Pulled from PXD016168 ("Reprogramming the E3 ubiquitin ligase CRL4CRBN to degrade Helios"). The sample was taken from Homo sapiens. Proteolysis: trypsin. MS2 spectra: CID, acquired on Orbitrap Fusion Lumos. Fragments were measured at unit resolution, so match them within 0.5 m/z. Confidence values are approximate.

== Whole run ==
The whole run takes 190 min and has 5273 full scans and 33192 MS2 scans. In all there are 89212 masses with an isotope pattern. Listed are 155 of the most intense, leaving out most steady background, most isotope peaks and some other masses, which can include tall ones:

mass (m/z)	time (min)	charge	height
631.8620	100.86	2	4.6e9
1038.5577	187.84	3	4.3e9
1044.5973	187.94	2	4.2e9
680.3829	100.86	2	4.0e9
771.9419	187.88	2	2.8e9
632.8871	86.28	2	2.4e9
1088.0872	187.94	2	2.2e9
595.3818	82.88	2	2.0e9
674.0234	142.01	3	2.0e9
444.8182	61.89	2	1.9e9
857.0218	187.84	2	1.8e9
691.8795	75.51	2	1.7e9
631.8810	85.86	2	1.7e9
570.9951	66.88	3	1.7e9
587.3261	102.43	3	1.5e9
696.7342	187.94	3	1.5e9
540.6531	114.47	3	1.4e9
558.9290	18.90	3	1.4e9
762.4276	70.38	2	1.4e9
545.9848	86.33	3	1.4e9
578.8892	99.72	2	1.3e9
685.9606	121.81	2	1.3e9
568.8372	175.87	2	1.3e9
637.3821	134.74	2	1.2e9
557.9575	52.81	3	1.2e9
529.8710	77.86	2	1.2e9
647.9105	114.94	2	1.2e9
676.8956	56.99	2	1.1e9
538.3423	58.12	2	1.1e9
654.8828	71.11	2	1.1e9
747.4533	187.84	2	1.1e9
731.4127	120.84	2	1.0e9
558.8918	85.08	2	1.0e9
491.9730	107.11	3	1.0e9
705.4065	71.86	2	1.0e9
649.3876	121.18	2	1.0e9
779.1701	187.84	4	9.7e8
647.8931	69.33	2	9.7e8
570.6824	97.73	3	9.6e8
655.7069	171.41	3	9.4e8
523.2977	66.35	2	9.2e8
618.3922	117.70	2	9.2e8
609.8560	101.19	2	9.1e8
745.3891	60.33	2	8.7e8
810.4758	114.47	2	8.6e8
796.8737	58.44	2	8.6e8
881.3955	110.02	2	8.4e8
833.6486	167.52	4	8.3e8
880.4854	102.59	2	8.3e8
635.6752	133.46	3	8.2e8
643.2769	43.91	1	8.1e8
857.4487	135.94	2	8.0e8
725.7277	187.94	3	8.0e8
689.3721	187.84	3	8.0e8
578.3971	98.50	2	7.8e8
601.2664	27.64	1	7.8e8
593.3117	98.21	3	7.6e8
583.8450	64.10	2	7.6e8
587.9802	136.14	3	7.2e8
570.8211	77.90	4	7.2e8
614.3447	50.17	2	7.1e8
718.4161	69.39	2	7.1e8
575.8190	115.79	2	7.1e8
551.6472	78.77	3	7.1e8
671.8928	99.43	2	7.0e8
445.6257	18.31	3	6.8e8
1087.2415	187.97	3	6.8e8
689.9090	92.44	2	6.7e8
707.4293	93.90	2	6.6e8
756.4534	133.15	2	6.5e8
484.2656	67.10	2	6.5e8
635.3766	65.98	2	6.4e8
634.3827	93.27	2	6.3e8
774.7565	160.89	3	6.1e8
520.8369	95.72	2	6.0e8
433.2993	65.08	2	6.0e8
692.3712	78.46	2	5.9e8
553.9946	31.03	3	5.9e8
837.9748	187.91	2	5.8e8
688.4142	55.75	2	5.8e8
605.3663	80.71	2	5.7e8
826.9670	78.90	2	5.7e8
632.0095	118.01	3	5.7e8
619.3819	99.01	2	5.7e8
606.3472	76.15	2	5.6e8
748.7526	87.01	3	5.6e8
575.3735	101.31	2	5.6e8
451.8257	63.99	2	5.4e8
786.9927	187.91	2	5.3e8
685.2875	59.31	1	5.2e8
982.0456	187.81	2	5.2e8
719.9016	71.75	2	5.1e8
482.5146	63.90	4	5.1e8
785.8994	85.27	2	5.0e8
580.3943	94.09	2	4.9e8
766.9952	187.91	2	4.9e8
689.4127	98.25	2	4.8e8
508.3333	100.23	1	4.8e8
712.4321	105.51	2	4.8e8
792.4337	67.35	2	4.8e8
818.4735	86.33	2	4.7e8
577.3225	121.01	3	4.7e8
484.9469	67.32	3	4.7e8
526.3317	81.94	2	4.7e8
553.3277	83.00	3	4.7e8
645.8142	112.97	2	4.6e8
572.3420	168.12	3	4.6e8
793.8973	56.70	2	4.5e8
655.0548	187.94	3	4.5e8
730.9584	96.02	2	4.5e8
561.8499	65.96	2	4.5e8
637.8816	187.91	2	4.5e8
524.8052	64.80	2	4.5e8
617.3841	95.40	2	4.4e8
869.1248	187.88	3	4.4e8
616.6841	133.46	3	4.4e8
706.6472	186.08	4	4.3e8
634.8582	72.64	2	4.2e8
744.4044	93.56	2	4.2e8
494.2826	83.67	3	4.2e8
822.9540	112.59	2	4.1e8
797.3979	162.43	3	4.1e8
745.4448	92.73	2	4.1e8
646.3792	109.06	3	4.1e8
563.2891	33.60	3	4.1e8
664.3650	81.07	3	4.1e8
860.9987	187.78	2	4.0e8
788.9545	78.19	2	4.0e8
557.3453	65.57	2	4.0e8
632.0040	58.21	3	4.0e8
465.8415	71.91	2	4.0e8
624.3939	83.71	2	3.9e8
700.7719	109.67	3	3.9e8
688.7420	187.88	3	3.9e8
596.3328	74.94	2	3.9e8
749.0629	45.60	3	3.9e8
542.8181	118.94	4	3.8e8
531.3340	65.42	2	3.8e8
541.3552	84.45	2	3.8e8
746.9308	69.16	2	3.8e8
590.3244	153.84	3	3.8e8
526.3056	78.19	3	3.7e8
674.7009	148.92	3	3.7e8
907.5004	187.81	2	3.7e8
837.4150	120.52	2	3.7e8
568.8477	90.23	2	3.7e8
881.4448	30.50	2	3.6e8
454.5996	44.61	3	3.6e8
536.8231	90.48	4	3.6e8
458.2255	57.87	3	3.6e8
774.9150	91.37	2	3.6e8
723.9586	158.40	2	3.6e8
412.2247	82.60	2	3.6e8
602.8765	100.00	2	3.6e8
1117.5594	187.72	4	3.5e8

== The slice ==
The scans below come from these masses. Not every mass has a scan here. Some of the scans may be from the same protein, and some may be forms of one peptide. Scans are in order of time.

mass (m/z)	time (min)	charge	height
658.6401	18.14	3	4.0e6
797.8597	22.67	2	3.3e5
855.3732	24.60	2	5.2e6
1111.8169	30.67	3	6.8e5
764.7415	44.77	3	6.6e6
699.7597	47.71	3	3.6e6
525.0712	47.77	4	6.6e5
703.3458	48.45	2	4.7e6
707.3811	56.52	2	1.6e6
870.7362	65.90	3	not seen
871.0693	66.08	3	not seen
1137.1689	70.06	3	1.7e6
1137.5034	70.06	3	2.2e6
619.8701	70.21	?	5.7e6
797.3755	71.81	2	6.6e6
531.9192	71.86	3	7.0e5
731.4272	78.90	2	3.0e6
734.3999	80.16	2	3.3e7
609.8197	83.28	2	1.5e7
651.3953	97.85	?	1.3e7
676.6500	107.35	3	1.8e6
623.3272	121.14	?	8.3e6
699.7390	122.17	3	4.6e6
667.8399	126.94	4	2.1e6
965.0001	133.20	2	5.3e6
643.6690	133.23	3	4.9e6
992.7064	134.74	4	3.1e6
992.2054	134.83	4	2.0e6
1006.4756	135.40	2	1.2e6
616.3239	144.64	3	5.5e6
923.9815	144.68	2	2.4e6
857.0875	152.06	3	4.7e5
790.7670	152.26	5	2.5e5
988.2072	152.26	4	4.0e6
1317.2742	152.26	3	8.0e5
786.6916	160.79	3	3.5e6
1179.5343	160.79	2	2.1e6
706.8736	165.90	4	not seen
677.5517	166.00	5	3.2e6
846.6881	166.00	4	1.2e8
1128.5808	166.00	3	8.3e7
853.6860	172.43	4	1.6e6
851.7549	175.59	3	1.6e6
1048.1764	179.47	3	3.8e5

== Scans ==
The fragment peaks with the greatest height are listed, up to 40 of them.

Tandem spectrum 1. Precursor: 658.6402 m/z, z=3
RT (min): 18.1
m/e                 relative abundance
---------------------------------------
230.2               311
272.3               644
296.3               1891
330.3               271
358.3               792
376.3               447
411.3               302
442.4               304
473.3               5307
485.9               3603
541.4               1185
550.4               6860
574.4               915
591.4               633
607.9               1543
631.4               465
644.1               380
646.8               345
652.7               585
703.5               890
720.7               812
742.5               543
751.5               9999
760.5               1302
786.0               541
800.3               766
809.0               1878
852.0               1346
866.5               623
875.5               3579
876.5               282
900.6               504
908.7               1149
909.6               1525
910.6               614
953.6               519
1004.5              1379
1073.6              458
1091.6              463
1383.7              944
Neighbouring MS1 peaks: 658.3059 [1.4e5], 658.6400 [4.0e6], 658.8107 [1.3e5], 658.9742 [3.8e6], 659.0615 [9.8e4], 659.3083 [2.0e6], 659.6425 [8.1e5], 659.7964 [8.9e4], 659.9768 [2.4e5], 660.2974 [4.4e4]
Shortlist:
* (+229.16)-QN(+0.98)GTEDESYEYRPR, probability 98%
Matched peaks: 272.3 is y2 | 296.3 is y4^2 | 330.3 is a1 | 358.3 is b1 | 411.3 is y3-NH3 | 442.4 is y6^2 | 473.3 is b2 | 485.9 is y7^2 | 541.4 is y8-H2O^2 | 550.4 is y8^2 | 574.4 is y4-NH3 | 591.4 is y4 | 607.9 is y9^2 | 631.4 is b4 | 652.7 is precursor-H2O^3 | 703.5 is y5-NH3 | 720.7 is y5 | 751.5 is y12^2 | 760.5 is b5 | 809.0 is y13^2 | 852.0 is b12^2 | 866.5 is y6-NH3 | 875.5 is b6 | 876.5 is b6 M+1 | 900.6 is b13^2 | 953.6 is y7-NH3 | 1004.5 is b7 | 1073.6 is b8-H2O | 1091.6 is b8 | 1383.7 is b10

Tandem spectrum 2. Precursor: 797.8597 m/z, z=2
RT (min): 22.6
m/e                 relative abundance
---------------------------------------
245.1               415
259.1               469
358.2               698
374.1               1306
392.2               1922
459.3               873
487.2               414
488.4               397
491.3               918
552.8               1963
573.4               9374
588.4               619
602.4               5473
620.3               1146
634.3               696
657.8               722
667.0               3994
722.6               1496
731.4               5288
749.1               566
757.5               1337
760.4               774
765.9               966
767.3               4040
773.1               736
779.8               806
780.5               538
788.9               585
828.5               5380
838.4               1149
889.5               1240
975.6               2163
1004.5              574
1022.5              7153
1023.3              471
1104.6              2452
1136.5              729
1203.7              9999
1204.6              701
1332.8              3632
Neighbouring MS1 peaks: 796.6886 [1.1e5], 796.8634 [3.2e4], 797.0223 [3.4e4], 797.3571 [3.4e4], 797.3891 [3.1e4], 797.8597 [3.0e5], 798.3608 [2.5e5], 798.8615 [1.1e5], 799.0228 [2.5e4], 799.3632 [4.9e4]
Shortlist:
* (+229.16)-QTNPSAM(+15.99)EVEED, probability 99%
Matched peaks: 245.1 is y2-H2O | 358.2 is b1 | 374.1 is y3-H2O | 392.2 is y3 | 459.3 is b2 | 491.3 is y4 | 573.4 is b3 | 620.3 is y5 | 757.5 is b5 | 767.3 is y6 | 788.9 is precursor-H2O^2 | 828.5 is b6 | 838.4 is y7 | 975.6 is b7 | 1004.5 is y9-H2O | 1022.5 is y9 | 1023.3 is y9 M+1 | 1104.6 is b8 | 1136.5 is y10 | 1203.7 is b9 | 1204.6 is b9 M+1 | 1332.8 is b10

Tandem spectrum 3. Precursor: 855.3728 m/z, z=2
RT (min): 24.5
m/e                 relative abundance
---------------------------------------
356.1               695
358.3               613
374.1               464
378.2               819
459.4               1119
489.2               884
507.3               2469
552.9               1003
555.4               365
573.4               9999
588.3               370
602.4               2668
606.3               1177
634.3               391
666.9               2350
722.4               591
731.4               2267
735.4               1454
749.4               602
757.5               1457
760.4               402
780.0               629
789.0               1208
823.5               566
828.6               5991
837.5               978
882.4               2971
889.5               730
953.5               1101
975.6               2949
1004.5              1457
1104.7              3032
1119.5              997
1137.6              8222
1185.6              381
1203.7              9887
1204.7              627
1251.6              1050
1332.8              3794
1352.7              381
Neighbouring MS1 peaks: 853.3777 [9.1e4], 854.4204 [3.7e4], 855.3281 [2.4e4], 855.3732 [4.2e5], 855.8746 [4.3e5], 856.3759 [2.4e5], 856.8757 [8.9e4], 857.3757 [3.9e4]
Relative to scan 2, the neutral mass is about 115.03 Da heavier. Recurring here: that scan's b2, b3, b5, b6, b7, b8, b9 and b10. Shifted by that mass: scan 2's y3 to 507.3 (y4 here), y4 to 606.3 (y5 here), y5 to 735.4 (y6 here), y6 to 882.4 (y7 here), y7 to 953.5 (y8 here).
Shortlist:
* (+229.16)-QTNPSAM(+15.99)EVEEDD, probability 99%
Matched peaks: 358.3 is b1 | 378.2 is y3 | 459.4 is b2 | 489.2 is y4-H2O | 507.3 is y4 | 555.4 is b3-H2O | 573.4 is b3 | 588.3 is y5-H2O | 606.3 is y5 | 735.4 is y6 | 757.5 is b5 | 828.6 is b6 | 882.4 is y7 | 953.5 is y8 | 975.6 is b7 | 1104.7 is b8 | 1119.5 is y10-H2O | 1137.6 is y10 | 1185.6 is b9-H2O | 1203.7 is b9 | 1204.7 is b9 M+1 | 1251.6 is y11 | 1332.8 is b10 | 1352.7 is y12

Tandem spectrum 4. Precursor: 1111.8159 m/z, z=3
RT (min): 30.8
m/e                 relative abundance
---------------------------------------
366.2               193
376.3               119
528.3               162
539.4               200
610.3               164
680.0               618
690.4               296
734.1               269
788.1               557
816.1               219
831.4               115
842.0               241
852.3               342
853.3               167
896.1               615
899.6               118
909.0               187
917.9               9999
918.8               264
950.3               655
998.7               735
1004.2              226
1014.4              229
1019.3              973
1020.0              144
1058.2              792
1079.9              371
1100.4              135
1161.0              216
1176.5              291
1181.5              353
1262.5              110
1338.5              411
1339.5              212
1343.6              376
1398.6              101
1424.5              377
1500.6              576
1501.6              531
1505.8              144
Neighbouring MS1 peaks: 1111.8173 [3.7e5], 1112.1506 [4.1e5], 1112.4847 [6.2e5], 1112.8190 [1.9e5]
Shortlist: no peptide assigned

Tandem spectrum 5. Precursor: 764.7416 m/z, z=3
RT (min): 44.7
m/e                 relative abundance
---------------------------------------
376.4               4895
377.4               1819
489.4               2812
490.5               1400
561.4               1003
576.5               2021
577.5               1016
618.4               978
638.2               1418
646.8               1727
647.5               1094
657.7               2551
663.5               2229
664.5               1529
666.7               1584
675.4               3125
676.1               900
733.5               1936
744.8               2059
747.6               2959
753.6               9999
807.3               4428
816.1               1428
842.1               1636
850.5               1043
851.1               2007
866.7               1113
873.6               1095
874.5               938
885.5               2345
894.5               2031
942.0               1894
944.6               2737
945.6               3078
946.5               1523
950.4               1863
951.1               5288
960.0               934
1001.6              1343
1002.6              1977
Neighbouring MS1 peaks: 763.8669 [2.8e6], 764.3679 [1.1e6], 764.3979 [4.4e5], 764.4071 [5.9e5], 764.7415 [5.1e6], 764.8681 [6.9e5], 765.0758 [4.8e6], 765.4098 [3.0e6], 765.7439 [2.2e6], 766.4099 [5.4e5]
Shortlist:
* (+229.16)-ETTGPGTAGPQSNTTSSLK(+229.16), probability 99%
Matched peaks: 376.4 is y1 | 489.4 is y2 | 561.4 is b3 | 576.5 is y3 | 577.5 is y3 M+1 | 618.4 is b4 | 646.8 is y10^2 | 657.7 is b12^2 | 663.5 is y4 | 866.7 is y16^2 | 873.6 is b7 | 944.6 is b8 | 1001.6 is b9

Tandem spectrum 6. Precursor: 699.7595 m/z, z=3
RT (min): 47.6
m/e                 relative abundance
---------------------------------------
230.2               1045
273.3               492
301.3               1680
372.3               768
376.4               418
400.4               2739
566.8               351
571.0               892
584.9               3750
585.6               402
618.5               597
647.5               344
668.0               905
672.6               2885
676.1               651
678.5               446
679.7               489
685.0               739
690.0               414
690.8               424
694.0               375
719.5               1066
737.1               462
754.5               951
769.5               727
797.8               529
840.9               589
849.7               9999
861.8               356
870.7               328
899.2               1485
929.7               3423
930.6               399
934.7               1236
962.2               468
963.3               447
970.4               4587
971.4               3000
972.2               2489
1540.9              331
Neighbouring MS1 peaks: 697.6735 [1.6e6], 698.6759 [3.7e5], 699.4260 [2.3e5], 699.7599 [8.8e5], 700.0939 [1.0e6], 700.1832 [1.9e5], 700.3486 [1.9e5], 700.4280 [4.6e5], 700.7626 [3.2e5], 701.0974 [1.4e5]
Shortlist:
* (+229.16)-AVPQEGK(+229.16)PITNQK(+229.16), probability 99%
Matched peaks: 273.3 is a1 | 301.3 is b1 | 372.3 is a2 | 376.4 is y1 | 400.4 is b2 | 566.8 is y11^3 | 584.9 is b7^2 | 618.5 is y3 | 672.6 is y8^2 | 690.0 is b9^2 | 694.0 is precursor-H2O^3 | 719.5 is y4 | 737.1 is y9^2 | 754.5 is b5 | 797.8 is b11^2 | 849.7 is y11^2 | 861.8 is b12^2 | 899.2 is y12^2 | 929.7 is y6 | 930.6 is y6 M+1

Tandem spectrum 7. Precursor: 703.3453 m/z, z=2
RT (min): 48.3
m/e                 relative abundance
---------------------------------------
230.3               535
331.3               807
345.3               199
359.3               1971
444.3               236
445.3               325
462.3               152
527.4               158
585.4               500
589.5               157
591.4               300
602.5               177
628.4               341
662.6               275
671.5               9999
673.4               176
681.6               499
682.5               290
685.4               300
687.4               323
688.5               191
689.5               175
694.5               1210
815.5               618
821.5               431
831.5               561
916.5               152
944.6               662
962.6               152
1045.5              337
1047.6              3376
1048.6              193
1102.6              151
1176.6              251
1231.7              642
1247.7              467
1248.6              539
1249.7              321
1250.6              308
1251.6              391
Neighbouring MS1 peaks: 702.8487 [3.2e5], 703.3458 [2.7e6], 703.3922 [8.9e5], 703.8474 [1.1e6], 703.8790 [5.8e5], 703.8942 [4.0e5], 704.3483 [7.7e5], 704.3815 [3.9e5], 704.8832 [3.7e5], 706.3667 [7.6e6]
Shortlist:
* (+229.16)-EPEDMITGER, probability 99%
Matched peaks: 331.3 is a1 | 359.3 is b1 | 444.3 is y4-H2O | 445.3 is y4-NH3 | 462.3 is y4 | 585.4 is b3 | 694.5 is precursor-H2O^2 | 821.5 is y7 | 831.5 is b5 | 944.6 is b6 | 1045.5 is b7 | 1047.6 is y9 | 1048.6 is y9 M+1 | 1102.6 is b8 | 1231.7 is b9

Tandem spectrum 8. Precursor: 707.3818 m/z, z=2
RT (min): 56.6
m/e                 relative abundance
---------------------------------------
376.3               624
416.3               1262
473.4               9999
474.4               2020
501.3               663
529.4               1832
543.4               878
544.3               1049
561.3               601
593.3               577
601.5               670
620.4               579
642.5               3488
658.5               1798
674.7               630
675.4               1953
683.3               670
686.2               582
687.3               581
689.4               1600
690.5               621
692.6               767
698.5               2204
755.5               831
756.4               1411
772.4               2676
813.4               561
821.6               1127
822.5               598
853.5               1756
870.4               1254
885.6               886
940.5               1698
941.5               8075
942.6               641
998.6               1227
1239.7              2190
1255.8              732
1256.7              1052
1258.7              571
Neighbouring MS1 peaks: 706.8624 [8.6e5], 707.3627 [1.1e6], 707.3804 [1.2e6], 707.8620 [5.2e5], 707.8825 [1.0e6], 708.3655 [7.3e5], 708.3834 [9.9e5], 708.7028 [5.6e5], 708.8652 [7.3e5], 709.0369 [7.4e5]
Shortlist:
* (+229.16)-GELLPNPSSDR, probability 99%
Matched peaks: 416.3 is b2 | 501.3 is a3 | 529.4 is b3 | 543.4 is y5-H2O | 544.3 is y5-NH3 | 561.3 is y5 | 642.5 is b4 | 675.4 is y6 | 698.5 is precursor-H2O^2 | 755.5 is y7-NH3 | 772.4 is y7 | 853.5 is b6 | 885.6 is y8 | 998.6 is y9 | 1239.7 is b10

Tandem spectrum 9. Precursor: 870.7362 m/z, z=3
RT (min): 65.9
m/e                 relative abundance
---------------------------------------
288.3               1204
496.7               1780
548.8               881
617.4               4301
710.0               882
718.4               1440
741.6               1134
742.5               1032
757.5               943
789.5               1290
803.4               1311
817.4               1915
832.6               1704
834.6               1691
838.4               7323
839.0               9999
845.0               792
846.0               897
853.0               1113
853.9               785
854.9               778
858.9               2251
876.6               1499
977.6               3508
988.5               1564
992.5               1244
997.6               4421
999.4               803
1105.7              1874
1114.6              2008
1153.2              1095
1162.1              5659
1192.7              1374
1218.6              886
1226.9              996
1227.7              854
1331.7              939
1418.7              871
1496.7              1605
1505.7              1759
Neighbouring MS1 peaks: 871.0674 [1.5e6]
Shortlist:
* (+229.16)-QC(+57.02)SLNC(+57.02)ISSGC(+57.02)HTSGDSLELR, probability 99%
Matched peaks: 288.3 is y2 | 496.7 is b6^2 or y14-H2O^3 | 617.4 is y5 | 710.0 is y13^2 | 718.4 is b4 | 789.5 is y7 | 817.4 is b12^2 | 832.6 is b5 | 858.9 is b13-H2O^2 | 876.6 is y8 | 977.6 is y9 | 988.5 is b16-H2O^2 | 992.5 is b6 | 997.6 is b16^2 | 1105.7 is b7 | 1114.6 is y10 | 1153.2 is b19-H2O^2 | 1162.1 is b19^2 | 1192.7 is b8 | 1218.6 is b20^2 | 1331.7 is y12 | 1418.7 is y13 | 1496.7 is b11 | 1505.7 is y14

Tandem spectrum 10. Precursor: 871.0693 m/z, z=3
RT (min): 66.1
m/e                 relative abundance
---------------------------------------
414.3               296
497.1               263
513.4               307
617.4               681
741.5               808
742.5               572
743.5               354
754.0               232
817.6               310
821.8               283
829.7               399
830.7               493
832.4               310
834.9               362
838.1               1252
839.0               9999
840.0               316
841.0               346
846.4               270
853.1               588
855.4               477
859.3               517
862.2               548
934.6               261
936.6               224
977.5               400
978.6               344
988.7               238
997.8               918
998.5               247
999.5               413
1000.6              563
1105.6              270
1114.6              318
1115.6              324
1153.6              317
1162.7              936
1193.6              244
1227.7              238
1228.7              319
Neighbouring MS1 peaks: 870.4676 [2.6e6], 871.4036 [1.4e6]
Shortlist:
* (+229.16)-QC(+57.02)SLNC(+57.02)ISSGC(+57.02)HTSGDSLELR picked at isotope +1, probability 85%
Matched peaks: 513.4 is y4-NH3 | 617.4 is y5 | 817.6 is b12^2 | 832.4 is b5 | 977.5 is y9 | 997.8 is b16^2 | 1105.6 is b7 | 1114.6 is y10

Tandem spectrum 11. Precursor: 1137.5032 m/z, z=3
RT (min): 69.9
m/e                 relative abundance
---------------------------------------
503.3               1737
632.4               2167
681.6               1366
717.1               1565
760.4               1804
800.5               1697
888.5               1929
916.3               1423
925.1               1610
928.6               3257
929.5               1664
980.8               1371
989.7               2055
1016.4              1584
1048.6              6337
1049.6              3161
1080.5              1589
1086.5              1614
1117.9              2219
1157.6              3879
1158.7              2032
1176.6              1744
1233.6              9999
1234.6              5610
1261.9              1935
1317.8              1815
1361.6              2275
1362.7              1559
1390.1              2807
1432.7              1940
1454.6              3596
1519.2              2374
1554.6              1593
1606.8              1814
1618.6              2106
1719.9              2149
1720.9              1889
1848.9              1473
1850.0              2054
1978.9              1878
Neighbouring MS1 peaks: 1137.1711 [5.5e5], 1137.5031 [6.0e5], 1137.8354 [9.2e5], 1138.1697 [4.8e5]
Shortlist:
* (+229.16)-SLSGPEQGTAC(+57.02)C(+57.02)ELEEAQGQC(+57.02)QQEEAQR picked at isotope +1, probability 95%
Matched peaks: 503.3 is y4 | 632.4 is y5 | 681.6 is y11^2 | 717.1 is y12^2 | 760.4 is y6 | 800.5 is b6 | 888.5 is y7 | 925.1 is b15^2 | 928.6 is b7 | 929.5 is b7 M+1 | 980.8 is b16-H2O^2 | 989.7 is b16^2 | 1048.6 is y8 | 1049.6 is y8 M+1 | 1086.5 is b9 | 1117.9 is b19^2 or y18-H2O^2 | 1157.6 is b10 | 1158.7 is b10 M+1 | 1176.6 is y9 | 1233.6 is y10 | 1234.6 is y10 M+1 | 1261.9 is b21^2 | 1317.8 is b11 | 1361.6 is y11 | 1362.7 is y11 M+1 | 1390.1 is b23^2 | 1432.7 is y12 | 1454.6 is b24^2 | 1554.6 is b26^2 | 1606.8 is b13 | 1618.6 is b27^2 | 1719.9 is b14 | 1720.9 is b14 M+1 | 1848.9 is b15 | 1850.0 is b15 M+1

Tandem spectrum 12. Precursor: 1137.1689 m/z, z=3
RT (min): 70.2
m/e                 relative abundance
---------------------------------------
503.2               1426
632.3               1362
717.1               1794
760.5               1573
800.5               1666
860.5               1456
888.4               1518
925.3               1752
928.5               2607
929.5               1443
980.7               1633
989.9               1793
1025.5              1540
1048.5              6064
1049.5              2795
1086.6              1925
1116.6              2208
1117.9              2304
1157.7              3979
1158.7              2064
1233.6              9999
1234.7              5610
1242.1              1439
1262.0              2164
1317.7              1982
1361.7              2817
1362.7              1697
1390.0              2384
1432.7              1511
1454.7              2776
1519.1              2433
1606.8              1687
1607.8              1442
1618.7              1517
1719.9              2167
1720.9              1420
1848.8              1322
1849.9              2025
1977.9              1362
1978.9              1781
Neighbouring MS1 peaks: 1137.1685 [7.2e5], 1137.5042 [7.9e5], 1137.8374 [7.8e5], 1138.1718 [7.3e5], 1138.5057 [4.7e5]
Shortlist:
* (+229.16)-SLSGPEQGTAC(+57.02)C(+57.02)ELEEAQGQC(+57.02)QQEEAQR, probability 99%
Matched peaks: 503.2 is y4 | 632.3 is y5 | 717.1 is y12^2 | 760.5 is y6 | 800.5 is b6 | 860.5 is b14^2 | 888.4 is y7 | 925.3 is b15^2 | 928.5 is b7 | 929.5 is b7 M+1 | 980.7 is b16-H2O^2 | 989.9 is b16^2 | 1048.5 is y8 | 1049.5 is y8 M+1 | 1086.6 is b9 | 1117.9 is b19^2 or y18-H2O^2 | 1157.7 is b10 | 1158.7 is b10 M+1 | 1233.6 is y10 | 1234.7 is y10 M+1 | 1317.7 is b11 | 1361.7 is y11 | 1362.7 is y11 M+1 | 1390.0 is b23^2 | 1432.7 is y12 | 1519.1 is b25^2 | 1606.8 is b13 | 1607.8 is b13 M+1 | 1719.9 is b14 | 1720.9 is b14 M+1 | 1848.8 is b15 | 1977.9 is b16 | 1978.9 is b16 M+1

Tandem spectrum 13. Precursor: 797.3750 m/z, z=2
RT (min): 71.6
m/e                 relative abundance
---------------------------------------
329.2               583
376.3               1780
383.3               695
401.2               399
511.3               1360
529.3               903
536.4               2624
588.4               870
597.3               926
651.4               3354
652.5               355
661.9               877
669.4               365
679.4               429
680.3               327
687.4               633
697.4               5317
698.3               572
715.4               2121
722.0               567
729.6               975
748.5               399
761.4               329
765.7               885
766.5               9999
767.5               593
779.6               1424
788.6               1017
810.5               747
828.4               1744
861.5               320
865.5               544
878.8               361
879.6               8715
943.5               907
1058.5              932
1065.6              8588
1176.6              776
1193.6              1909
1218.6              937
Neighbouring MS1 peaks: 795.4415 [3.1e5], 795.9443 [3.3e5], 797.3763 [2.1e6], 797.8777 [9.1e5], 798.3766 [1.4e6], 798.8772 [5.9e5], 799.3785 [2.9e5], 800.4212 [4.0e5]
Shortlist:
* EAAEQWLDDC(+57.02)K(+229.16), probability 99%
Matched peaks: 376.3 is y1 | 383.3 is b4-H2O | 401.2 is b4 | 511.3 is b5-H2O | 529.3 is b5 | 536.4 is y2 | 588.4 is y7-H2O^2 | 597.3 is y7^2 | 651.4 is y3 | 652.5 is y3 M+1 | 661.9 is y8^2 | 687.4 is a6 | 697.4 is y9^2 or b6-H2O | 715.4 is b6 | 748.5 is y4-H2O | 766.5 is y4 | 767.5 is y4 M+1 | 788.6 is precursor-H2O^2 | 810.5 is b7-H2O | 828.4 is b7 | 861.5 is y5-H2O | 879.6 is y5 | 943.5 is b8 | 1058.5 is b9 | 1065.6 is y6 | 1176.6 is y7-NH3 | 1193.6 is y7 | 1218.6 is b10

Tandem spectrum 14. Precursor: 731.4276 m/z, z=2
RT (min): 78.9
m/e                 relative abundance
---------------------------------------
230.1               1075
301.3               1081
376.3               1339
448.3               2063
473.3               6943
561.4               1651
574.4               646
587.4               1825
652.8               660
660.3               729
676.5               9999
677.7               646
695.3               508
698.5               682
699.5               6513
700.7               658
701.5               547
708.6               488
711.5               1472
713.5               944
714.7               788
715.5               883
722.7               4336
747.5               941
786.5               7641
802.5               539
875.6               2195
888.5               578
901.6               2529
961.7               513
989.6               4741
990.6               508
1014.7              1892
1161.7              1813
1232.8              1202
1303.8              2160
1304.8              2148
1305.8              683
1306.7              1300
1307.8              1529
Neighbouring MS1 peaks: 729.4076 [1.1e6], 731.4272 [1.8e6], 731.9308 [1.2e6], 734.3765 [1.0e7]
Shortlist:
* (+229.16)-AFLDAQNPK(+229.16), probability 99%
Matched peaks: 301.3 is b1 | 376.3 is y1 | 448.3 is b2 | 473.3 is y2 | 561.4 is b3 | 587.4 is y3 | 676.5 is b4 | 698.5 is y4-NH3 | 715.5 is y4 | 722.7 is precursor-H2O^2 | 747.5 is b5 | 786.5 is y5 | 875.6 is b6 | 901.6 is y6 | 961.7 is a7 | 989.6 is b7 | 990.6 is b7 M+1 | 1014.7 is y7 | 1161.7 is y8

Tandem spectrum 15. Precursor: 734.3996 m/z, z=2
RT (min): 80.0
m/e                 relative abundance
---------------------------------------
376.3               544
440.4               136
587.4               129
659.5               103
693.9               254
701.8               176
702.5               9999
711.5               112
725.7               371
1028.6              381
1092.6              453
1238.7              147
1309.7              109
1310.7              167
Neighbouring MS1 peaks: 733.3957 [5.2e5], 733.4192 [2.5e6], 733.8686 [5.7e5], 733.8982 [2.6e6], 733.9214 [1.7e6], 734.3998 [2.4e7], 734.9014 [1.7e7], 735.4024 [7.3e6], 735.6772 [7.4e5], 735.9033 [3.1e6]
Shortlist:
* (+229.16)-PLFNM(+15.99)EDK(+229.16), probability 90%
Matched peaks: 376.3 is y1 | 440.4 is b2 | 587.4 is b3 | 725.7 is precursor-H2O^2 | 1028.6 is y6 | 1092.6 is b7

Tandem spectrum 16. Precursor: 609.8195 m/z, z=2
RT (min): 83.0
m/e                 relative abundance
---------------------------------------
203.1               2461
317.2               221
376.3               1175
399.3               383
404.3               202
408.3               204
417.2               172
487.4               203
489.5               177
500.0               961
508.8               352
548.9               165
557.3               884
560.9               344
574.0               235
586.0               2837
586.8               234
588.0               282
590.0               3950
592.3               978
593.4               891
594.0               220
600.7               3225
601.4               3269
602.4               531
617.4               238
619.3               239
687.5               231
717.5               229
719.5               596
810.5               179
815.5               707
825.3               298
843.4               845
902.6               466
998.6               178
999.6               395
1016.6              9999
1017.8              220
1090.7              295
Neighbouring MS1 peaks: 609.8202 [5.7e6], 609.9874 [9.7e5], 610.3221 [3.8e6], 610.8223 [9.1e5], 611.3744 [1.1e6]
Shortlist:
* (+229.16)-WALSQSNPS, probability 99%
Matched peaks: 203.1 is y2 | 317.2 is y3 | 404.3 is y4 | 487.4 is b2 | 600.7 is precursor-H2O^2 | 619.3 is y6 | 687.5 is b4 | 815.5 is b5 | 902.6 is b6 | 998.6 is b7-H2O | 999.6 is b7-NH3 | 1016.6 is b7

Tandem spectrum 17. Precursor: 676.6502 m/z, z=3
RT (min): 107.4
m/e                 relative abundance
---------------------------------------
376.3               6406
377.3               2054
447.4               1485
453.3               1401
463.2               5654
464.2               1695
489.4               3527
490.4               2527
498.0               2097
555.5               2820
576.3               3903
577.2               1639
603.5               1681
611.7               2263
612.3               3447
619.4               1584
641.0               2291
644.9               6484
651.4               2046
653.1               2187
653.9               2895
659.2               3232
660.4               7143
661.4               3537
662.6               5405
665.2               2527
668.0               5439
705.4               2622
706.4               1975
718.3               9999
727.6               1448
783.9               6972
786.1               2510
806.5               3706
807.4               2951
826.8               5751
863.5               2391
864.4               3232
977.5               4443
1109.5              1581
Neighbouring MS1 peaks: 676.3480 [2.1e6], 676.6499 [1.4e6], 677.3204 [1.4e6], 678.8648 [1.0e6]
Shortlist:
* (+229.16)-M(+15.99)TN(-17.03)GFSGADLTEIC(+57.02)QR, probability 35%
Matched peaks: 463.2 is y3 | 464.2 is y3 M+1 | 498.0 is b8^2 | 555.5 is b9^2 | 576.3 is y4 | 577.2 is y4 M+1 | 611.7 is b10^2 | 662.6 is b11^2 | 705.4 is y5 | 727.6 is y13^2 | 783.9 is b13^2 | 806.5 is y6 | 826.8 is y15^2 | 863.5 is b14^2 | 1109.5 is b9

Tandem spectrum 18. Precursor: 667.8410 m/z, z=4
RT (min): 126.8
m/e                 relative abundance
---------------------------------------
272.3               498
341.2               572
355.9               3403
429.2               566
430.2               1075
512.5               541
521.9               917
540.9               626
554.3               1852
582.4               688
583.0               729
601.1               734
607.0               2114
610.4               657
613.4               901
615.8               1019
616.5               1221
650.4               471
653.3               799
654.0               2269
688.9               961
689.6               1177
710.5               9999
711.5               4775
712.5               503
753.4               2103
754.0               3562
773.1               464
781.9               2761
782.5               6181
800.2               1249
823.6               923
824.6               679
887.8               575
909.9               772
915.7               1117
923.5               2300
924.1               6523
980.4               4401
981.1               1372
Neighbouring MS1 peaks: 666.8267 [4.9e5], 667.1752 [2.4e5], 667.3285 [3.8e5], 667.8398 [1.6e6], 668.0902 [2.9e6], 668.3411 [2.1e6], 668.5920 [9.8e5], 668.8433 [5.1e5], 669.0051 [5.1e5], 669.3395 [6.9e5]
Shortlist:
* (+229.16)-AWAAEHGAGPQAEGPWLPGFHPR, probability 99%
Matched peaks: 272.3 is y2 | 355.9 is y6^2 | 512.5 is b8^2 | 540.9 is b9^2 | 582.4 is y10^2 | 613.4 is y5 | 653.3 is b11^2 | 688.9 is b12^2 | 710.5 is y6 | 711.5 is y6 M+1 | 753.4 is b13^2 | 773.1 is b14-H2O^2 | 781.9 is b14^2 | 800.2 is b21^3 | 823.6 is y7 | 887.8 is y17^2 | 923.5 is b16^2 | 980.4 is b17^2

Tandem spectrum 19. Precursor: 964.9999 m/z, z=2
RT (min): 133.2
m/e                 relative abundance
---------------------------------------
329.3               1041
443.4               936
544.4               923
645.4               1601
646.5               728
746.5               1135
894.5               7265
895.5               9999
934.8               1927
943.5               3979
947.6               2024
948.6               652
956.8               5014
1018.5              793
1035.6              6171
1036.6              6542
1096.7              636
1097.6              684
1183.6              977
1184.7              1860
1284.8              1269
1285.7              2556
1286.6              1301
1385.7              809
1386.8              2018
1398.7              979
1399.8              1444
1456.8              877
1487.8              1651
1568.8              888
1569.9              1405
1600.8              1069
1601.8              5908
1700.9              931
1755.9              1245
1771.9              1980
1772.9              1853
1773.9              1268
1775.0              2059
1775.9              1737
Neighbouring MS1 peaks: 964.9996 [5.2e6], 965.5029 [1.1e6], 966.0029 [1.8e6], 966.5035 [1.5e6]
Shortlist:
* (+229.16)-VNTTTSSDSYIGLWR, probability 99%
Matched peaks: 329.3 is b1 | 443.4 is b2 | 544.4 is b3 | 645.4 is b4 | 646.5 is b4 M+1 | 746.5 is b5 | 894.5 is y7 | 1018.5 is b8-NH3 | 1035.6 is b8 | 1096.7 is y9 | 1183.6 is y10 | 1284.8 is y11 | 1285.7 is b10 | 1286.6 is b10 M+1 | 1385.7 is y12 | 1398.7 is b11 | 1568.8 is b13 | 1600.8 is y14

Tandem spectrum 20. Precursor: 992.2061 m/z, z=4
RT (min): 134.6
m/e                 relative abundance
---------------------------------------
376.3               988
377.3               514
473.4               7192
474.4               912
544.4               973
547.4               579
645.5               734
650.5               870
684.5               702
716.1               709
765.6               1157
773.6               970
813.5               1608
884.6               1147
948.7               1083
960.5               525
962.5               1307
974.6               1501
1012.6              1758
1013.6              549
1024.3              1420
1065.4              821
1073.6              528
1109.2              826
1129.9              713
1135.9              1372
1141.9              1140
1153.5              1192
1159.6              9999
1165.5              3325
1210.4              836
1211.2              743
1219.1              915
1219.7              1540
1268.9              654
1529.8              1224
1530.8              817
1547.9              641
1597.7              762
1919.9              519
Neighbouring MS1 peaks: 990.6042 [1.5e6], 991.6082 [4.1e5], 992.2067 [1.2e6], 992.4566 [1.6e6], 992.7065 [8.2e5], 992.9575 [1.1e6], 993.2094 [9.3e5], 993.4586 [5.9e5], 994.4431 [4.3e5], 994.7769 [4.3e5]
Shortlist:
* (+229.16)-DPELEAQGDDMVC(+57.02)DDPEAGEM(+15.99)TSENLVQTAPK(+229.16), probability 90%
Matched peaks: 376.3 is y1 | 473.4 is y2 | 474.4 is y2 M+1 | 544.4 is y3 | 645.5 is y4 | 650.5 is b10^2 | 684.5 is b4 | 716.1 is b11^2 | 765.6 is b12^2 | 773.6 is y5 | 813.5 is b5 | 884.6 is b6 | 960.5 is b15^2 | 1012.6 is b7 | 1013.6 is b7 M+1 | 1024.3 is y17^2 | 1073.6 is b17^2 | 1109.2 is b18^2 | 1165.5 is b30^3 | 1210.4 is y20-H2O^2 or y20-NH3^2 | 1219.1 is y20^2 | 1268.9 is y21^2 | 1529.8 is b12 | 1530.8 is b12 M+1 | 1547.9 is b26^2 | 1919.9 is b15

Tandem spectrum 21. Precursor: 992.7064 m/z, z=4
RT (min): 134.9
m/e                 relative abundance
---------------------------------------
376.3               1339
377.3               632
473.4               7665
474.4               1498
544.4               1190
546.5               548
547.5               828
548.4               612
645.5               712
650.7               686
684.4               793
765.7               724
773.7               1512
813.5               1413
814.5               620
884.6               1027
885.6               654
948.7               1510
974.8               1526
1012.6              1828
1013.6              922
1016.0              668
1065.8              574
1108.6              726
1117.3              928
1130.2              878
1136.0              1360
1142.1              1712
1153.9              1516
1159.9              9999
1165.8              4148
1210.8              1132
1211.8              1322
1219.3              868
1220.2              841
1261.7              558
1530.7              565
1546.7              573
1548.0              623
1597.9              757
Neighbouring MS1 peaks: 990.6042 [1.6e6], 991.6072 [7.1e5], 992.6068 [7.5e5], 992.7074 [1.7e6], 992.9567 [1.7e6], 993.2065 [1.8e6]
Shortlist:
* (+229.16)-DPELEAQGDDM(+15.99)VC(+57.02)DDPEAGEMTSENLVQTAPK(+229.16) picked at isotope +2, probability 60%
* (+229.16)-DPELEAQGDDMVC(+57.02)DDPEAGEM(+15.99)TSENLVQTAPK(+229.16) picked at isotope +2, probability 30%
The peaks do not settle the modification site.
Matched peaks for the first candidate: 376.3 is y1 | 473.4 is y2 | 474.4 is y2 M+1 | 544.4 is y3 | 645.5 is y4 | 684.4 is b4 | 773.7 is y5 or b12^2 | 813.5 is b5 | 814.5 is b5 M+1 | 884.6 is b6 | 885.6 is b6 M+1 | 1012.6 is b7 | 1013.6 is b7 M+1 | 1016.0 is y17^2 | 1117.3 is b18^2 | 1210.8 is y9-H2O | 1548.0 is y12

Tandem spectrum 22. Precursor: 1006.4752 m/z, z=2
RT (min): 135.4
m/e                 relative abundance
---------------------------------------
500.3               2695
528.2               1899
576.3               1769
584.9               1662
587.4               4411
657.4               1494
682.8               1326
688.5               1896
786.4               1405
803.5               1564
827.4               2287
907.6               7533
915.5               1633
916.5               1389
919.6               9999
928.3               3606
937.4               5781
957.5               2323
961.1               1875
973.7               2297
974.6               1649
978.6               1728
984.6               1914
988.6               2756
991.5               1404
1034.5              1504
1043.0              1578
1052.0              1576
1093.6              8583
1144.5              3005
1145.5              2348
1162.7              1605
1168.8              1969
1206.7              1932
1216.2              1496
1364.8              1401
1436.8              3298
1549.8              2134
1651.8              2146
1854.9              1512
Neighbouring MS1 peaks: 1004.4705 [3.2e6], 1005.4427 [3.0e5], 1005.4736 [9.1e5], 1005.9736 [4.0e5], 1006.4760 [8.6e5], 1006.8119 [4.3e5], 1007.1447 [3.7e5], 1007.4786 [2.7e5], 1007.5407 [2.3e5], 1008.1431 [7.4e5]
Shortlist:
* (+229.16)-MTN(-17.03)GFSGADLTEIC(+57.02)QR, probability 70%
Matched peaks: 576.3 is y4 | 907.6 is b7 | 919.6 is y7 | 978.6 is b8 | 1034.5 is y8 | 1093.6 is b9 | 1162.7 is y10 | 1206.7 is b10 | 1436.8 is b12 | 1549.8 is b13 | 1651.8 is y15

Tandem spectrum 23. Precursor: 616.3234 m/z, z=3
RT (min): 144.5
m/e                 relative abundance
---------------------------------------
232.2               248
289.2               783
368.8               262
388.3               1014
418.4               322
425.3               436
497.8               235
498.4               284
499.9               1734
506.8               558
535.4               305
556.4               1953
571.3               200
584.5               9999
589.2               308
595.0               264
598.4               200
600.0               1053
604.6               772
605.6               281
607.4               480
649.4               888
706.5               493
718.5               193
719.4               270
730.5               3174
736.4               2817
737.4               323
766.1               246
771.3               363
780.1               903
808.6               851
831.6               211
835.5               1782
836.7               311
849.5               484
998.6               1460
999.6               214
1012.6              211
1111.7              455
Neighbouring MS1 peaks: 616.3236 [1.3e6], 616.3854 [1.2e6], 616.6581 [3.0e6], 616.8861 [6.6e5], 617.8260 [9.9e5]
Shortlist:
* (+229.16)-LYTVEYLSNM(+15.99)VGGR, probability 99%
Matched peaks: 232.2 is y2 | 289.2 is y3 | 368.8 is y7^2 | 388.3 is y4 | 425.3 is y8^2 | 499.9 is b6^2 | 506.8 is y9^2 | 535.4 is y5 | 556.4 is b7^2 | 571.3 is y10^2 | 600.0 is b8^2 | 607.4 is b3 | 649.4 is y6 | 706.5 is b4 | 719.4 is y7-NH3 | 730.5 is b10^2 | 736.4 is y7 | 737.4 is y7 M+1 | 780.1 is b11^2 | 808.6 is b12^2 | 835.5 is b5 | 836.7 is b5 M+1 | 849.5 is y8 | 998.6 is b6 | 999.6 is b6 M+1 | 1012.6 is y9 | 1111.7 is b7

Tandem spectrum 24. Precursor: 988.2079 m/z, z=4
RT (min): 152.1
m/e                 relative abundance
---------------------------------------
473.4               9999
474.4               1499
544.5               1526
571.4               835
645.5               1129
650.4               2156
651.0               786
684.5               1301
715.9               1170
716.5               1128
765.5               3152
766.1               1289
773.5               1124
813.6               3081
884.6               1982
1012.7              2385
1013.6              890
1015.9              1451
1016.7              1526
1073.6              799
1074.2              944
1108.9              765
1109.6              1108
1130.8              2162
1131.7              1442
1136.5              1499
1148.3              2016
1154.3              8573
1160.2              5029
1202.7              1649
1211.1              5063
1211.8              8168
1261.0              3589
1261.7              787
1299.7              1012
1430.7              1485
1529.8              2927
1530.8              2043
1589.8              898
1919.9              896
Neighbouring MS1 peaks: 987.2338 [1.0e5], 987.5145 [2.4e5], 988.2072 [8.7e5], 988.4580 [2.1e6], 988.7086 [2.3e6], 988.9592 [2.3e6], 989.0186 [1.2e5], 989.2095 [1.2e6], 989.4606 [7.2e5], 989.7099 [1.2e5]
Compared with scan 20, this peptide measures about 15.99 Da lighter. The peaks in common include scan 20's b12, b12^2, b15, b18^2, y2, y3, y4 and y5. Moved by the same mass, divided by the ion's charge: scan 20's y17^2 to 1015.9, y20^2 to 1211.1, y21^2 to 1261.0.
Shortlist:
* (+229.16)-DPELEAQGDDMVC(+57.02)DDPEAGEMTSENLVQTAPK(+229.16), probability 90%
Matched peaks: 473.4 is y2 | 474.4 is y2 M+1 | 544.5 is y3 | 571.4 is b3 | 645.5 is y4 | 650.4 is b10^2 | 684.5 is b4 | 715.9 is b11^2 | 765.5 is b12^2 | 773.5 is y5 | 813.6 is b5 | 884.6 is b6 | 1012.7 is b7 | 1013.6 is b7 M+1 | 1015.9 is y17^2 | 1108.9 is b18^2 | 1211.1 is y20^2 | 1261.0 is y21^2 | 1299.7 is b10 | 1430.7 is b11 | 1529.8 is b12 | 1530.8 is b12 M+1 | 1919.9 is b15

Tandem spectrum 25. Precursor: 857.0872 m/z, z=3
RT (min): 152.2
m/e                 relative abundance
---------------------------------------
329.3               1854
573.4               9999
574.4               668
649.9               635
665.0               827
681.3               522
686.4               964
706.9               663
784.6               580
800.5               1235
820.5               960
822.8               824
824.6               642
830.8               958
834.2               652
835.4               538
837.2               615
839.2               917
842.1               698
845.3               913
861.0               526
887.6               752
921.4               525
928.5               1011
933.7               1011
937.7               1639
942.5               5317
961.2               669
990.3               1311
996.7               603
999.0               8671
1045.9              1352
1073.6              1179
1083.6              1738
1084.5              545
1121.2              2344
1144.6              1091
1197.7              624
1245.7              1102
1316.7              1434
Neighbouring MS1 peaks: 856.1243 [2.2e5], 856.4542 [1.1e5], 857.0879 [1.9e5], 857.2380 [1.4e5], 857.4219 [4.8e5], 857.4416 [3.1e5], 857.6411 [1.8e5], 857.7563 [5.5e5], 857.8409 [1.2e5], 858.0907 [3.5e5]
Shortlist:
* (+229.16)-ELNDVSGEATAQEM(+15.99)YLPFPGR, probability 99%
Matched peaks: 329.3 is y3 | 573.4 is y5 | 574.4 is y5 M+1 | 649.9 is b11-H2O^2 | 686.4 is y6 | 800.5 is b5 | 842.1 is y15^2 | 861.0 is b14^2 | 887.6 is b6 | 933.7 is b15-H2O^2 | 942.5 is b15^2 | 990.3 is b16-H2O^2 | 996.7 is y8 | 999.0 is b16^2 | 1073.6 is b8 | 1121.2 is b18^2 | 1144.6 is b9 | 1245.7 is b10 | 1316.7 is b11

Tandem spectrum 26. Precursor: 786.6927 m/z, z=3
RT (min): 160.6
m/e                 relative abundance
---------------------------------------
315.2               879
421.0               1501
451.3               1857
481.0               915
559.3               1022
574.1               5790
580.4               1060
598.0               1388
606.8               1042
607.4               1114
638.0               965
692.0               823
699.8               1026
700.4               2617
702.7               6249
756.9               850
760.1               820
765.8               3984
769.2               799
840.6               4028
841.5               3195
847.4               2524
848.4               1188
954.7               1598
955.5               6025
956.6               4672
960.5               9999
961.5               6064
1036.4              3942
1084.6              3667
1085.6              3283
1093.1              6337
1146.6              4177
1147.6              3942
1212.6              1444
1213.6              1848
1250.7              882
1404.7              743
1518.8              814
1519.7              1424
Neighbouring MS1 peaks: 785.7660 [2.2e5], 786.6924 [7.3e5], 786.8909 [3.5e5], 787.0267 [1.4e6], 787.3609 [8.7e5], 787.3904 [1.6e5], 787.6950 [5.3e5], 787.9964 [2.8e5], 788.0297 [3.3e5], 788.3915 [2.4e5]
Shortlist:
* (+229.16)-DEDEELWQEDPYEYIR, probability 99%
Matched peaks: 421.0 is y6^2 | 451.3 is y3 | 481.0 is b6^2 | 574.1 is b7^2 | 580.4 is y4 | 598.0 is y9-H2O^2 | 606.8 is y9^2 | 638.0 is b8^2 | 699.8 is y10^2 | 702.7 is b9^2 | 760.1 is b10^2 | 840.6 is y6 | 847.4 is b5 | 848.4 is b5 M+1 | 954.7 is b13^2 | 955.5 is y7 | 956.6 is y7 M+1 | 960.5 is b6 | 961.5 is b6 M+1 | 1036.4 is b14^2 | 1084.6 is y8 | 1146.6 is b7 | 1212.6 is y9 | 1518.8 is b10

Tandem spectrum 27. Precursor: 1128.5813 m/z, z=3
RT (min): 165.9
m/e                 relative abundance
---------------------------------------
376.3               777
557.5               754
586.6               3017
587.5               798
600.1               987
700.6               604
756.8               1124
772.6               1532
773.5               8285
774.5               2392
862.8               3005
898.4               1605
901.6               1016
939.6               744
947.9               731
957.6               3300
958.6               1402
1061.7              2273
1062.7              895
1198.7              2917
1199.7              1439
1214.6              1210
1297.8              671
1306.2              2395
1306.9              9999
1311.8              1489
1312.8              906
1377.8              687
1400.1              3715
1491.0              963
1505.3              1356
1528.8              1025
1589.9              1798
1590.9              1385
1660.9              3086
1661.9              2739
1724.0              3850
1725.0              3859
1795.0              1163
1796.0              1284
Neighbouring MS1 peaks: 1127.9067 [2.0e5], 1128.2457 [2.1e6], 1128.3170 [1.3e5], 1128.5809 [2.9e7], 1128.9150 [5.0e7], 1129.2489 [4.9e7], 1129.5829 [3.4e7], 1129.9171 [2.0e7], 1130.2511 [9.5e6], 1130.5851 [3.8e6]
Shortlist:
* (+229.16)-VVETDPSPYC(+57.02)IVAPDTVIHC(+57.02)EGEPIK(+229.16), probability 99%
Matched peaks: 376.3 is y1 | 557.5 is b3 | 586.6 is y3 | 587.5 is y3 M+1 | 600.1 is y8^2 | 756.8 is y11^2 | 772.6 is y5 | 773.5 is b5 | 774.5 is b5 M+1 | 862.8 is y13^2 | 898.4 is y14^2 | 901.6 is y6 | 939.6 is b7-H2O | 947.9 is y15^2 | 957.6 is b7 | 958.6 is b7 M+1 | 1061.7 is y7 | 1062.7 is y7 M+1 | 1198.7 is y8 | 1214.6 is y19^2 | 1306.2 is y21^2 | 1306.9 is b21^2 | 1311.8 is y9 | 1312.8 is y9 M+1 | 1377.8 is b10 | 1400.1 is b23^2 | 1491.0 is b11 | 1589.9 is b12 | 1590.9 is b12 M+1 | 1660.9 is b13 | 1661.9 is b13 M+1 | 1724.0 is y13 | 1725.0 is y13 M+1 | 1795.0 is y14 | 1796.0 is y14 M+1

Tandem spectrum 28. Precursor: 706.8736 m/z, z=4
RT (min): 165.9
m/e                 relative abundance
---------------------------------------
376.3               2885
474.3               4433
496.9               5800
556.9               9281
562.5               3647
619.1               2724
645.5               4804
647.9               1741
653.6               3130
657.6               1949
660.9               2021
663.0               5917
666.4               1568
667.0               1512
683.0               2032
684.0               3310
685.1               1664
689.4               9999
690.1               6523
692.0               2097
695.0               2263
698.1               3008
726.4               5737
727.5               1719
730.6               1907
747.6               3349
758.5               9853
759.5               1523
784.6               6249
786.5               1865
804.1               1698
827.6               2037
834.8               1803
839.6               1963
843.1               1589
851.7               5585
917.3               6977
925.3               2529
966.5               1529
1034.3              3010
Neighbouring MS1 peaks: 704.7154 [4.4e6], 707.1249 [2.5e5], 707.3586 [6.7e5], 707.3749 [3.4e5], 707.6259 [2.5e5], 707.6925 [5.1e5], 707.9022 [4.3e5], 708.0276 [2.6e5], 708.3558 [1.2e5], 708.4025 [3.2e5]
Shortlist:
* (+229.16)-AVSTGLPHMIQELQNHIHDEGLR, probability 99%
Matched peaks: 474.3 is y4 | 496.9 is b8^2 | 562.5 is b9^2 | 619.1 is b10^2 | 645.5 is b5 | 657.6 is y16^3 or y11-H2O^2 | 663.0 is b16^3 | 666.4 is y11^2 | 683.0 is b11^2 | 726.4 is y6 | 727.5 is y6 M+1 | 747.6 is b12^2 | 758.5 is b6 | 759.5 is b6 M+1 | 784.6 is b19^3 | 804.1 is b13^2 | 827.6 is b20^3 or a7 | 839.6 is y7 | 851.7 is y14^2 | 917.3 is y15^2 | 925.3 is b15^2 | 1034.3 is y17^2

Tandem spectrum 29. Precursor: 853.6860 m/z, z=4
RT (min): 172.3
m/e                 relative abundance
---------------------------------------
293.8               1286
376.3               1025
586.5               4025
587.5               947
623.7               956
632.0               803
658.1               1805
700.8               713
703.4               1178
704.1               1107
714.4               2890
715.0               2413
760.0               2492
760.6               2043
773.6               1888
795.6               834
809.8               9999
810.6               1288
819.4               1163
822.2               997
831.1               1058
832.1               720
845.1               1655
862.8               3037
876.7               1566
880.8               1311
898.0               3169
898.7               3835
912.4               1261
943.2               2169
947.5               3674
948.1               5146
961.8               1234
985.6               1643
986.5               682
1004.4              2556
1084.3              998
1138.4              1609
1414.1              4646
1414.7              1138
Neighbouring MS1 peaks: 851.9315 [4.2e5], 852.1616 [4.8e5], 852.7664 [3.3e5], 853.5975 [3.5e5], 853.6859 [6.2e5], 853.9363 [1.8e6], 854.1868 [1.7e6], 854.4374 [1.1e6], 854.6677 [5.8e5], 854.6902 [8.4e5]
Shortlist:
* (+229.16)-VVETDPS(+27.99)PYC(+57.02)IVAPDTVIHC(+57.02)EGEPIK(+229.16), probability 35%
Matched peaks: 293.8 is y3^2 | 376.3 is y1 | 586.5 is y3 | 587.5 is y3 M+1 | 623.7 is b9^2 | 703.4 is b10^2 | 760.0 is b11^2 | 773.6 is b5 | 809.8 is b12^2 or y19^3 | 845.1 is b13^2 | 862.8 is y13^2 | 880.8 is y21^3 | 898.0 is y14^2 | 947.5 is y15^2 | 985.6 is b7 | 986.5 is b7 M+1 | 1004.4 is y16^2 | 1084.3 is y17^2 | 1414.1 is b23^2

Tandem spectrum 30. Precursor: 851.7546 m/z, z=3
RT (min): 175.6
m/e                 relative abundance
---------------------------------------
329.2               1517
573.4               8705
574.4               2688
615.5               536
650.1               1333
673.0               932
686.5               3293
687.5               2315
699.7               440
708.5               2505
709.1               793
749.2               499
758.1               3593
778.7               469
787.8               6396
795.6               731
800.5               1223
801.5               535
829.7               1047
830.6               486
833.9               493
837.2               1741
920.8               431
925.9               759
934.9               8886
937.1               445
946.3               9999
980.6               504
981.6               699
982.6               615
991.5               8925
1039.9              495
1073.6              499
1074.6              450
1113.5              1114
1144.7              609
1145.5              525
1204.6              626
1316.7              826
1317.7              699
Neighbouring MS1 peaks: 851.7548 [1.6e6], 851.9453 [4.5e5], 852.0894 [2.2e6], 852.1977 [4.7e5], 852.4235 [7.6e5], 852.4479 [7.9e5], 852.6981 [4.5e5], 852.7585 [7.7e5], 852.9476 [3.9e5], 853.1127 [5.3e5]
Compared with scan 25, the neutral mass is about 16.00 Da lighter. Recurring here: scan 25's b5, b8, b9, b11, y3, y5 and y6. Moved by the same mass, divided by the ion's charge: scan 25's b15^2 to 934.9, b16^2 to 991.5, b18^2 to 1113.5, y8 to 980.6, y15^2 to 833.9.
Shortlist:
* (+229.16)-ELNDVSGEATAQEMYLPFPGR, probability 90%
Matched peaks: 329.2 is y3 | 573.4 is y5 | 574.4 is y5 M+1 | 650.1 is b11-H2O^2 | 686.5 is y6 | 778.7 is b13-H2O^2 | 787.8 is b13^2 | 800.5 is b5 | 801.5 is b5 M+1 | 833.9 is y15^2 | 934.9 is b15^2 | 980.6 is y8 | 991.5 is b16^2 | 1073.6 is b8 | 1113.5 is b18^2 | 1144.7 is b9 | 1145.5 is b9 M+1 | 1316.7 is b11 | 1317.7 is b11 M+1

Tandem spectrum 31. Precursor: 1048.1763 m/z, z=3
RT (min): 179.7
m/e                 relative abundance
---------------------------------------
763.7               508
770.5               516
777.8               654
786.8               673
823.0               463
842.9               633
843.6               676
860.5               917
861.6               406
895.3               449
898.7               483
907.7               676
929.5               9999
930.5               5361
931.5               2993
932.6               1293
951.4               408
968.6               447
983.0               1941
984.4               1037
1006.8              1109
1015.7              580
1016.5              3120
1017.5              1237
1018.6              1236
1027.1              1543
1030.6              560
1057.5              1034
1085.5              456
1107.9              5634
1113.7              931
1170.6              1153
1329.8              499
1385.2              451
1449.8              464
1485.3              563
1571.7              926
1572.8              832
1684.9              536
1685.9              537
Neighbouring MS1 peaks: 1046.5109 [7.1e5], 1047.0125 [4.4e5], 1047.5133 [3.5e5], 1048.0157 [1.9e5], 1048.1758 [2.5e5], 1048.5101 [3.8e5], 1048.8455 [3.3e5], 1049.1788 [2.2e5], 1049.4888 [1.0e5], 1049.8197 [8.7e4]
Shortlist:
* (+229.16)-AEAES(+27.99)DALPDDTVIESEALPSDIAAEAR, probability 30%
Matched peaks: 842.9 is b14^2 | 860.5 is b6 | 861.6 is b6 M+1 | 898.7 is b15-H2O^2 | 907.7 is b15^2 | 929.5 is y9 | 930.5 is y9 M+1 | 1015.7 is b17^2 | 1016.5 is a8 | 1107.9 is b19^2 | 1113.7 is y11 | 1329.8 is y13 | 1571.7 is b13 or y15 | 1684.9 is b14 | 1685.9 is b14 M+1

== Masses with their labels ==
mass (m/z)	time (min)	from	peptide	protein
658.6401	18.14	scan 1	(+229.16)-QN(+0.98)GTEDESYEYRPR	FRYL
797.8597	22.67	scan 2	(+229.16)-QTNPSAM(+15.99)EVEED	VCP
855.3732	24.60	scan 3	(+229.16)-QTNPSAM(+15.99)EVEEDD	VCP
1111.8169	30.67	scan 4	not assigned	-
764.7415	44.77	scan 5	(+229.16)-ETTGPGTAGPQSNTTSSLK(+229.16)	TASOR2
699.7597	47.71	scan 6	(+229.16)-AVPQEGK(+229.16)PITNQK(+229.16)	BLMH
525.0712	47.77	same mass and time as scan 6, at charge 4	(+229.16)-AVPQEGK(+229.16)PITNQK(+229.16)	BLMH
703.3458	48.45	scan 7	(+229.16)-EPEDMITGER	FRYL (or a close relative)
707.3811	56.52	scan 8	(+229.16)-GELLPNPSSDR	TASOR2
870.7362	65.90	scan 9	(+229.16)-QC(+57.02)SLNC(+57.02)ISSGC(+57.02)HTSGDSLELR	TASOR2
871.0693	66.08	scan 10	(+229.16)-QC(+57.02)SLNC(+57.02)ISSGC(+57.02)HTSGDSLELR picked at isotope +1	TASOR2
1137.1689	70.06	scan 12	(+229.16)-SLSGPEQGTAC(+57.02)C(+57.02)ELEEAQGQC(+57.02)QQEEAQR	TRMT44
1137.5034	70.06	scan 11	(+229.16)-SLSGPEQGTAC(+57.02)C(+57.02)ELEEAQGQC(+57.02)QQEEAQR picked at isotope +1	TRMT44
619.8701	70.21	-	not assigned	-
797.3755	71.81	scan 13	EAAEQWLDDC(+57.02)K(+229.16)	FRYL
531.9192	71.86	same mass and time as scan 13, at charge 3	EAAEQWLDDC(+57.02)K(+229.16)	FRYL
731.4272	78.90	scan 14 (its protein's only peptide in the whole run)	(+229.16)-AFLDAQNPK(+229.16)	TIAM1 (rests on one peptide)
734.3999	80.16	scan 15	(+229.16)-PLFNM(+15.99)EDK(+229.16)	BLMH
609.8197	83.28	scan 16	(+229.16)-WALSQSNPS	VCP
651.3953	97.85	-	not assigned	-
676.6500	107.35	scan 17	(+229.16)-M(+15.99)TN(-17.03)GFSGADLTEIC(+57.02)QR (only a guess)	VCP, if the peptide is right
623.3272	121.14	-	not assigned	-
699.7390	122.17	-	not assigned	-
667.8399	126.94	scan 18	(+229.16)-AWAAEHGAGPQAEGPWLPGFHPR	TRMT44
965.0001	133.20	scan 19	(+229.16)-VNTTTSSDSYIGLWR	FRYL
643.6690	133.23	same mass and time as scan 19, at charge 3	(+229.16)-VNTTTSSDSYIGLWR	FRYL
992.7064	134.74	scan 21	(+229.16)-DPELEAQGDDM(+15.99)VC(+57.02)DDPEAGEMTSENLVQTAPK(+229.16) picked at isotope +2 (site uncertain)	DDX24
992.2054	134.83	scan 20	(+229.16)-DPELEAQGDDMVC(+57.02)DDPEAGEM(+15.99)TSENLVQTAPK(+229.16)	DDX24
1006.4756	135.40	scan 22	(+229.16)-MTN(-17.03)GFSGADLTEIC(+57.02)QR (uncertain)	VCP, if the peptide is right
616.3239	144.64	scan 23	(+229.16)-LYTVEYLSNM(+15.99)VGGR	BLMH
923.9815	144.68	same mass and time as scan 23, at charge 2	(+229.16)-LYTVEYLSNM(+15.99)VGGR	BLMH
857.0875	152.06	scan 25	(+229.16)-ELNDVSGEATAQEM(+15.99)YLPFPGR	TASOR2
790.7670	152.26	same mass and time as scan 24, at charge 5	(+229.16)-DPELEAQGDDMVC(+57.02)DDPEAGEMTSENLVQTAPK(+229.16)	DDX24
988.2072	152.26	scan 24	(+229.16)-DPELEAQGDDMVC(+57.02)DDPEAGEMTSENLVQTAPK(+229.16)	DDX24
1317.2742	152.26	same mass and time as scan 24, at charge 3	(+229.16)-DPELEAQGDDMVC(+57.02)DDPEAGEMTSENLVQTAPK(+229.16)	DDX24
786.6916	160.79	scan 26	(+229.16)-DEDEELWQEDPYEYIR	IPO8
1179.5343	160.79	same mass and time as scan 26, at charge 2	(+229.16)-DEDEELWQEDPYEYIR	IPO8
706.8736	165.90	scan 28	(+229.16)-AVSTGLPHMIQELQNHIHDEGLR	CUL2
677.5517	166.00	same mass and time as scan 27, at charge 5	(+229.16)-VVETDPSPYC(+57.02)IVAPDTVIHC(+57.02)EGEPIK(+229.16)	VCP
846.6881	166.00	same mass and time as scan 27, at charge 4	(+229.16)-VVETDPSPYC(+57.02)IVAPDTVIHC(+57.02)EGEPIK(+229.16)	VCP
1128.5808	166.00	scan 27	(+229.16)-VVETDPSPYC(+57.02)IVAPDTVIHC(+57.02)EGEPIK(+229.16)	VCP
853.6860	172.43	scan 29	(+229.16)-VVETDPS(+27.99)PYC(+57.02)IVAPDTVIHC(+57.02)EGEPIK(+229.16) (only a guess)	VCP, if the peptide is right
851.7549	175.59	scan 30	(+229.16)-ELNDVSGEATAQEMYLPFPGR	TASOR2
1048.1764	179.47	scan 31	(+229.16)-AEAES(+27.99)DALPDDTVIESEALPSDIAAEAR (only a guess)	DDX24, if the peptide is right

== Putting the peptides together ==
- Scans 1, 7, 13 and 19: 4 peptides of Protein furry homolog-like (FRYL, O94915). These scans cover residues 85-98, 541-550, 851-865 and 2794-2804 of its 3013 residues. 1 of the peptides could also come from a close relative.
- Scans 2, 3, 16 and 27: 4 peptides of Transitional endoplasmic reticulum ATPase (VCP, P55072). These scans cover residues 165-190, 454-462 and 714-726 of its 806 residues. Scans 17, 22 and 29 may belong here too.
- Scans 5, 8, 9, 10, 25 and 30: 4 peptides of Protein TASOR 2 (TASOR2, Q5VWN6). These scans cover residues 593-603, 1218-1238, 1706-1724 and 2134-2154 of its 2430 residues.
- Scans 6, 15 and 23: 3 peptides of Bleomycin hydrolase (BLMH, Q13867). These scans cover residues 56-68, 260-267 and 283-296 of its 455 residues.
- Scans 11, 12 and 18: 2 peptides of Probable tRNA (uracil-O(2)-)-methyltransferase (TRMT44, Q8IYL2). These scans cover residues 87-114 and 570-592 of its 757 residues.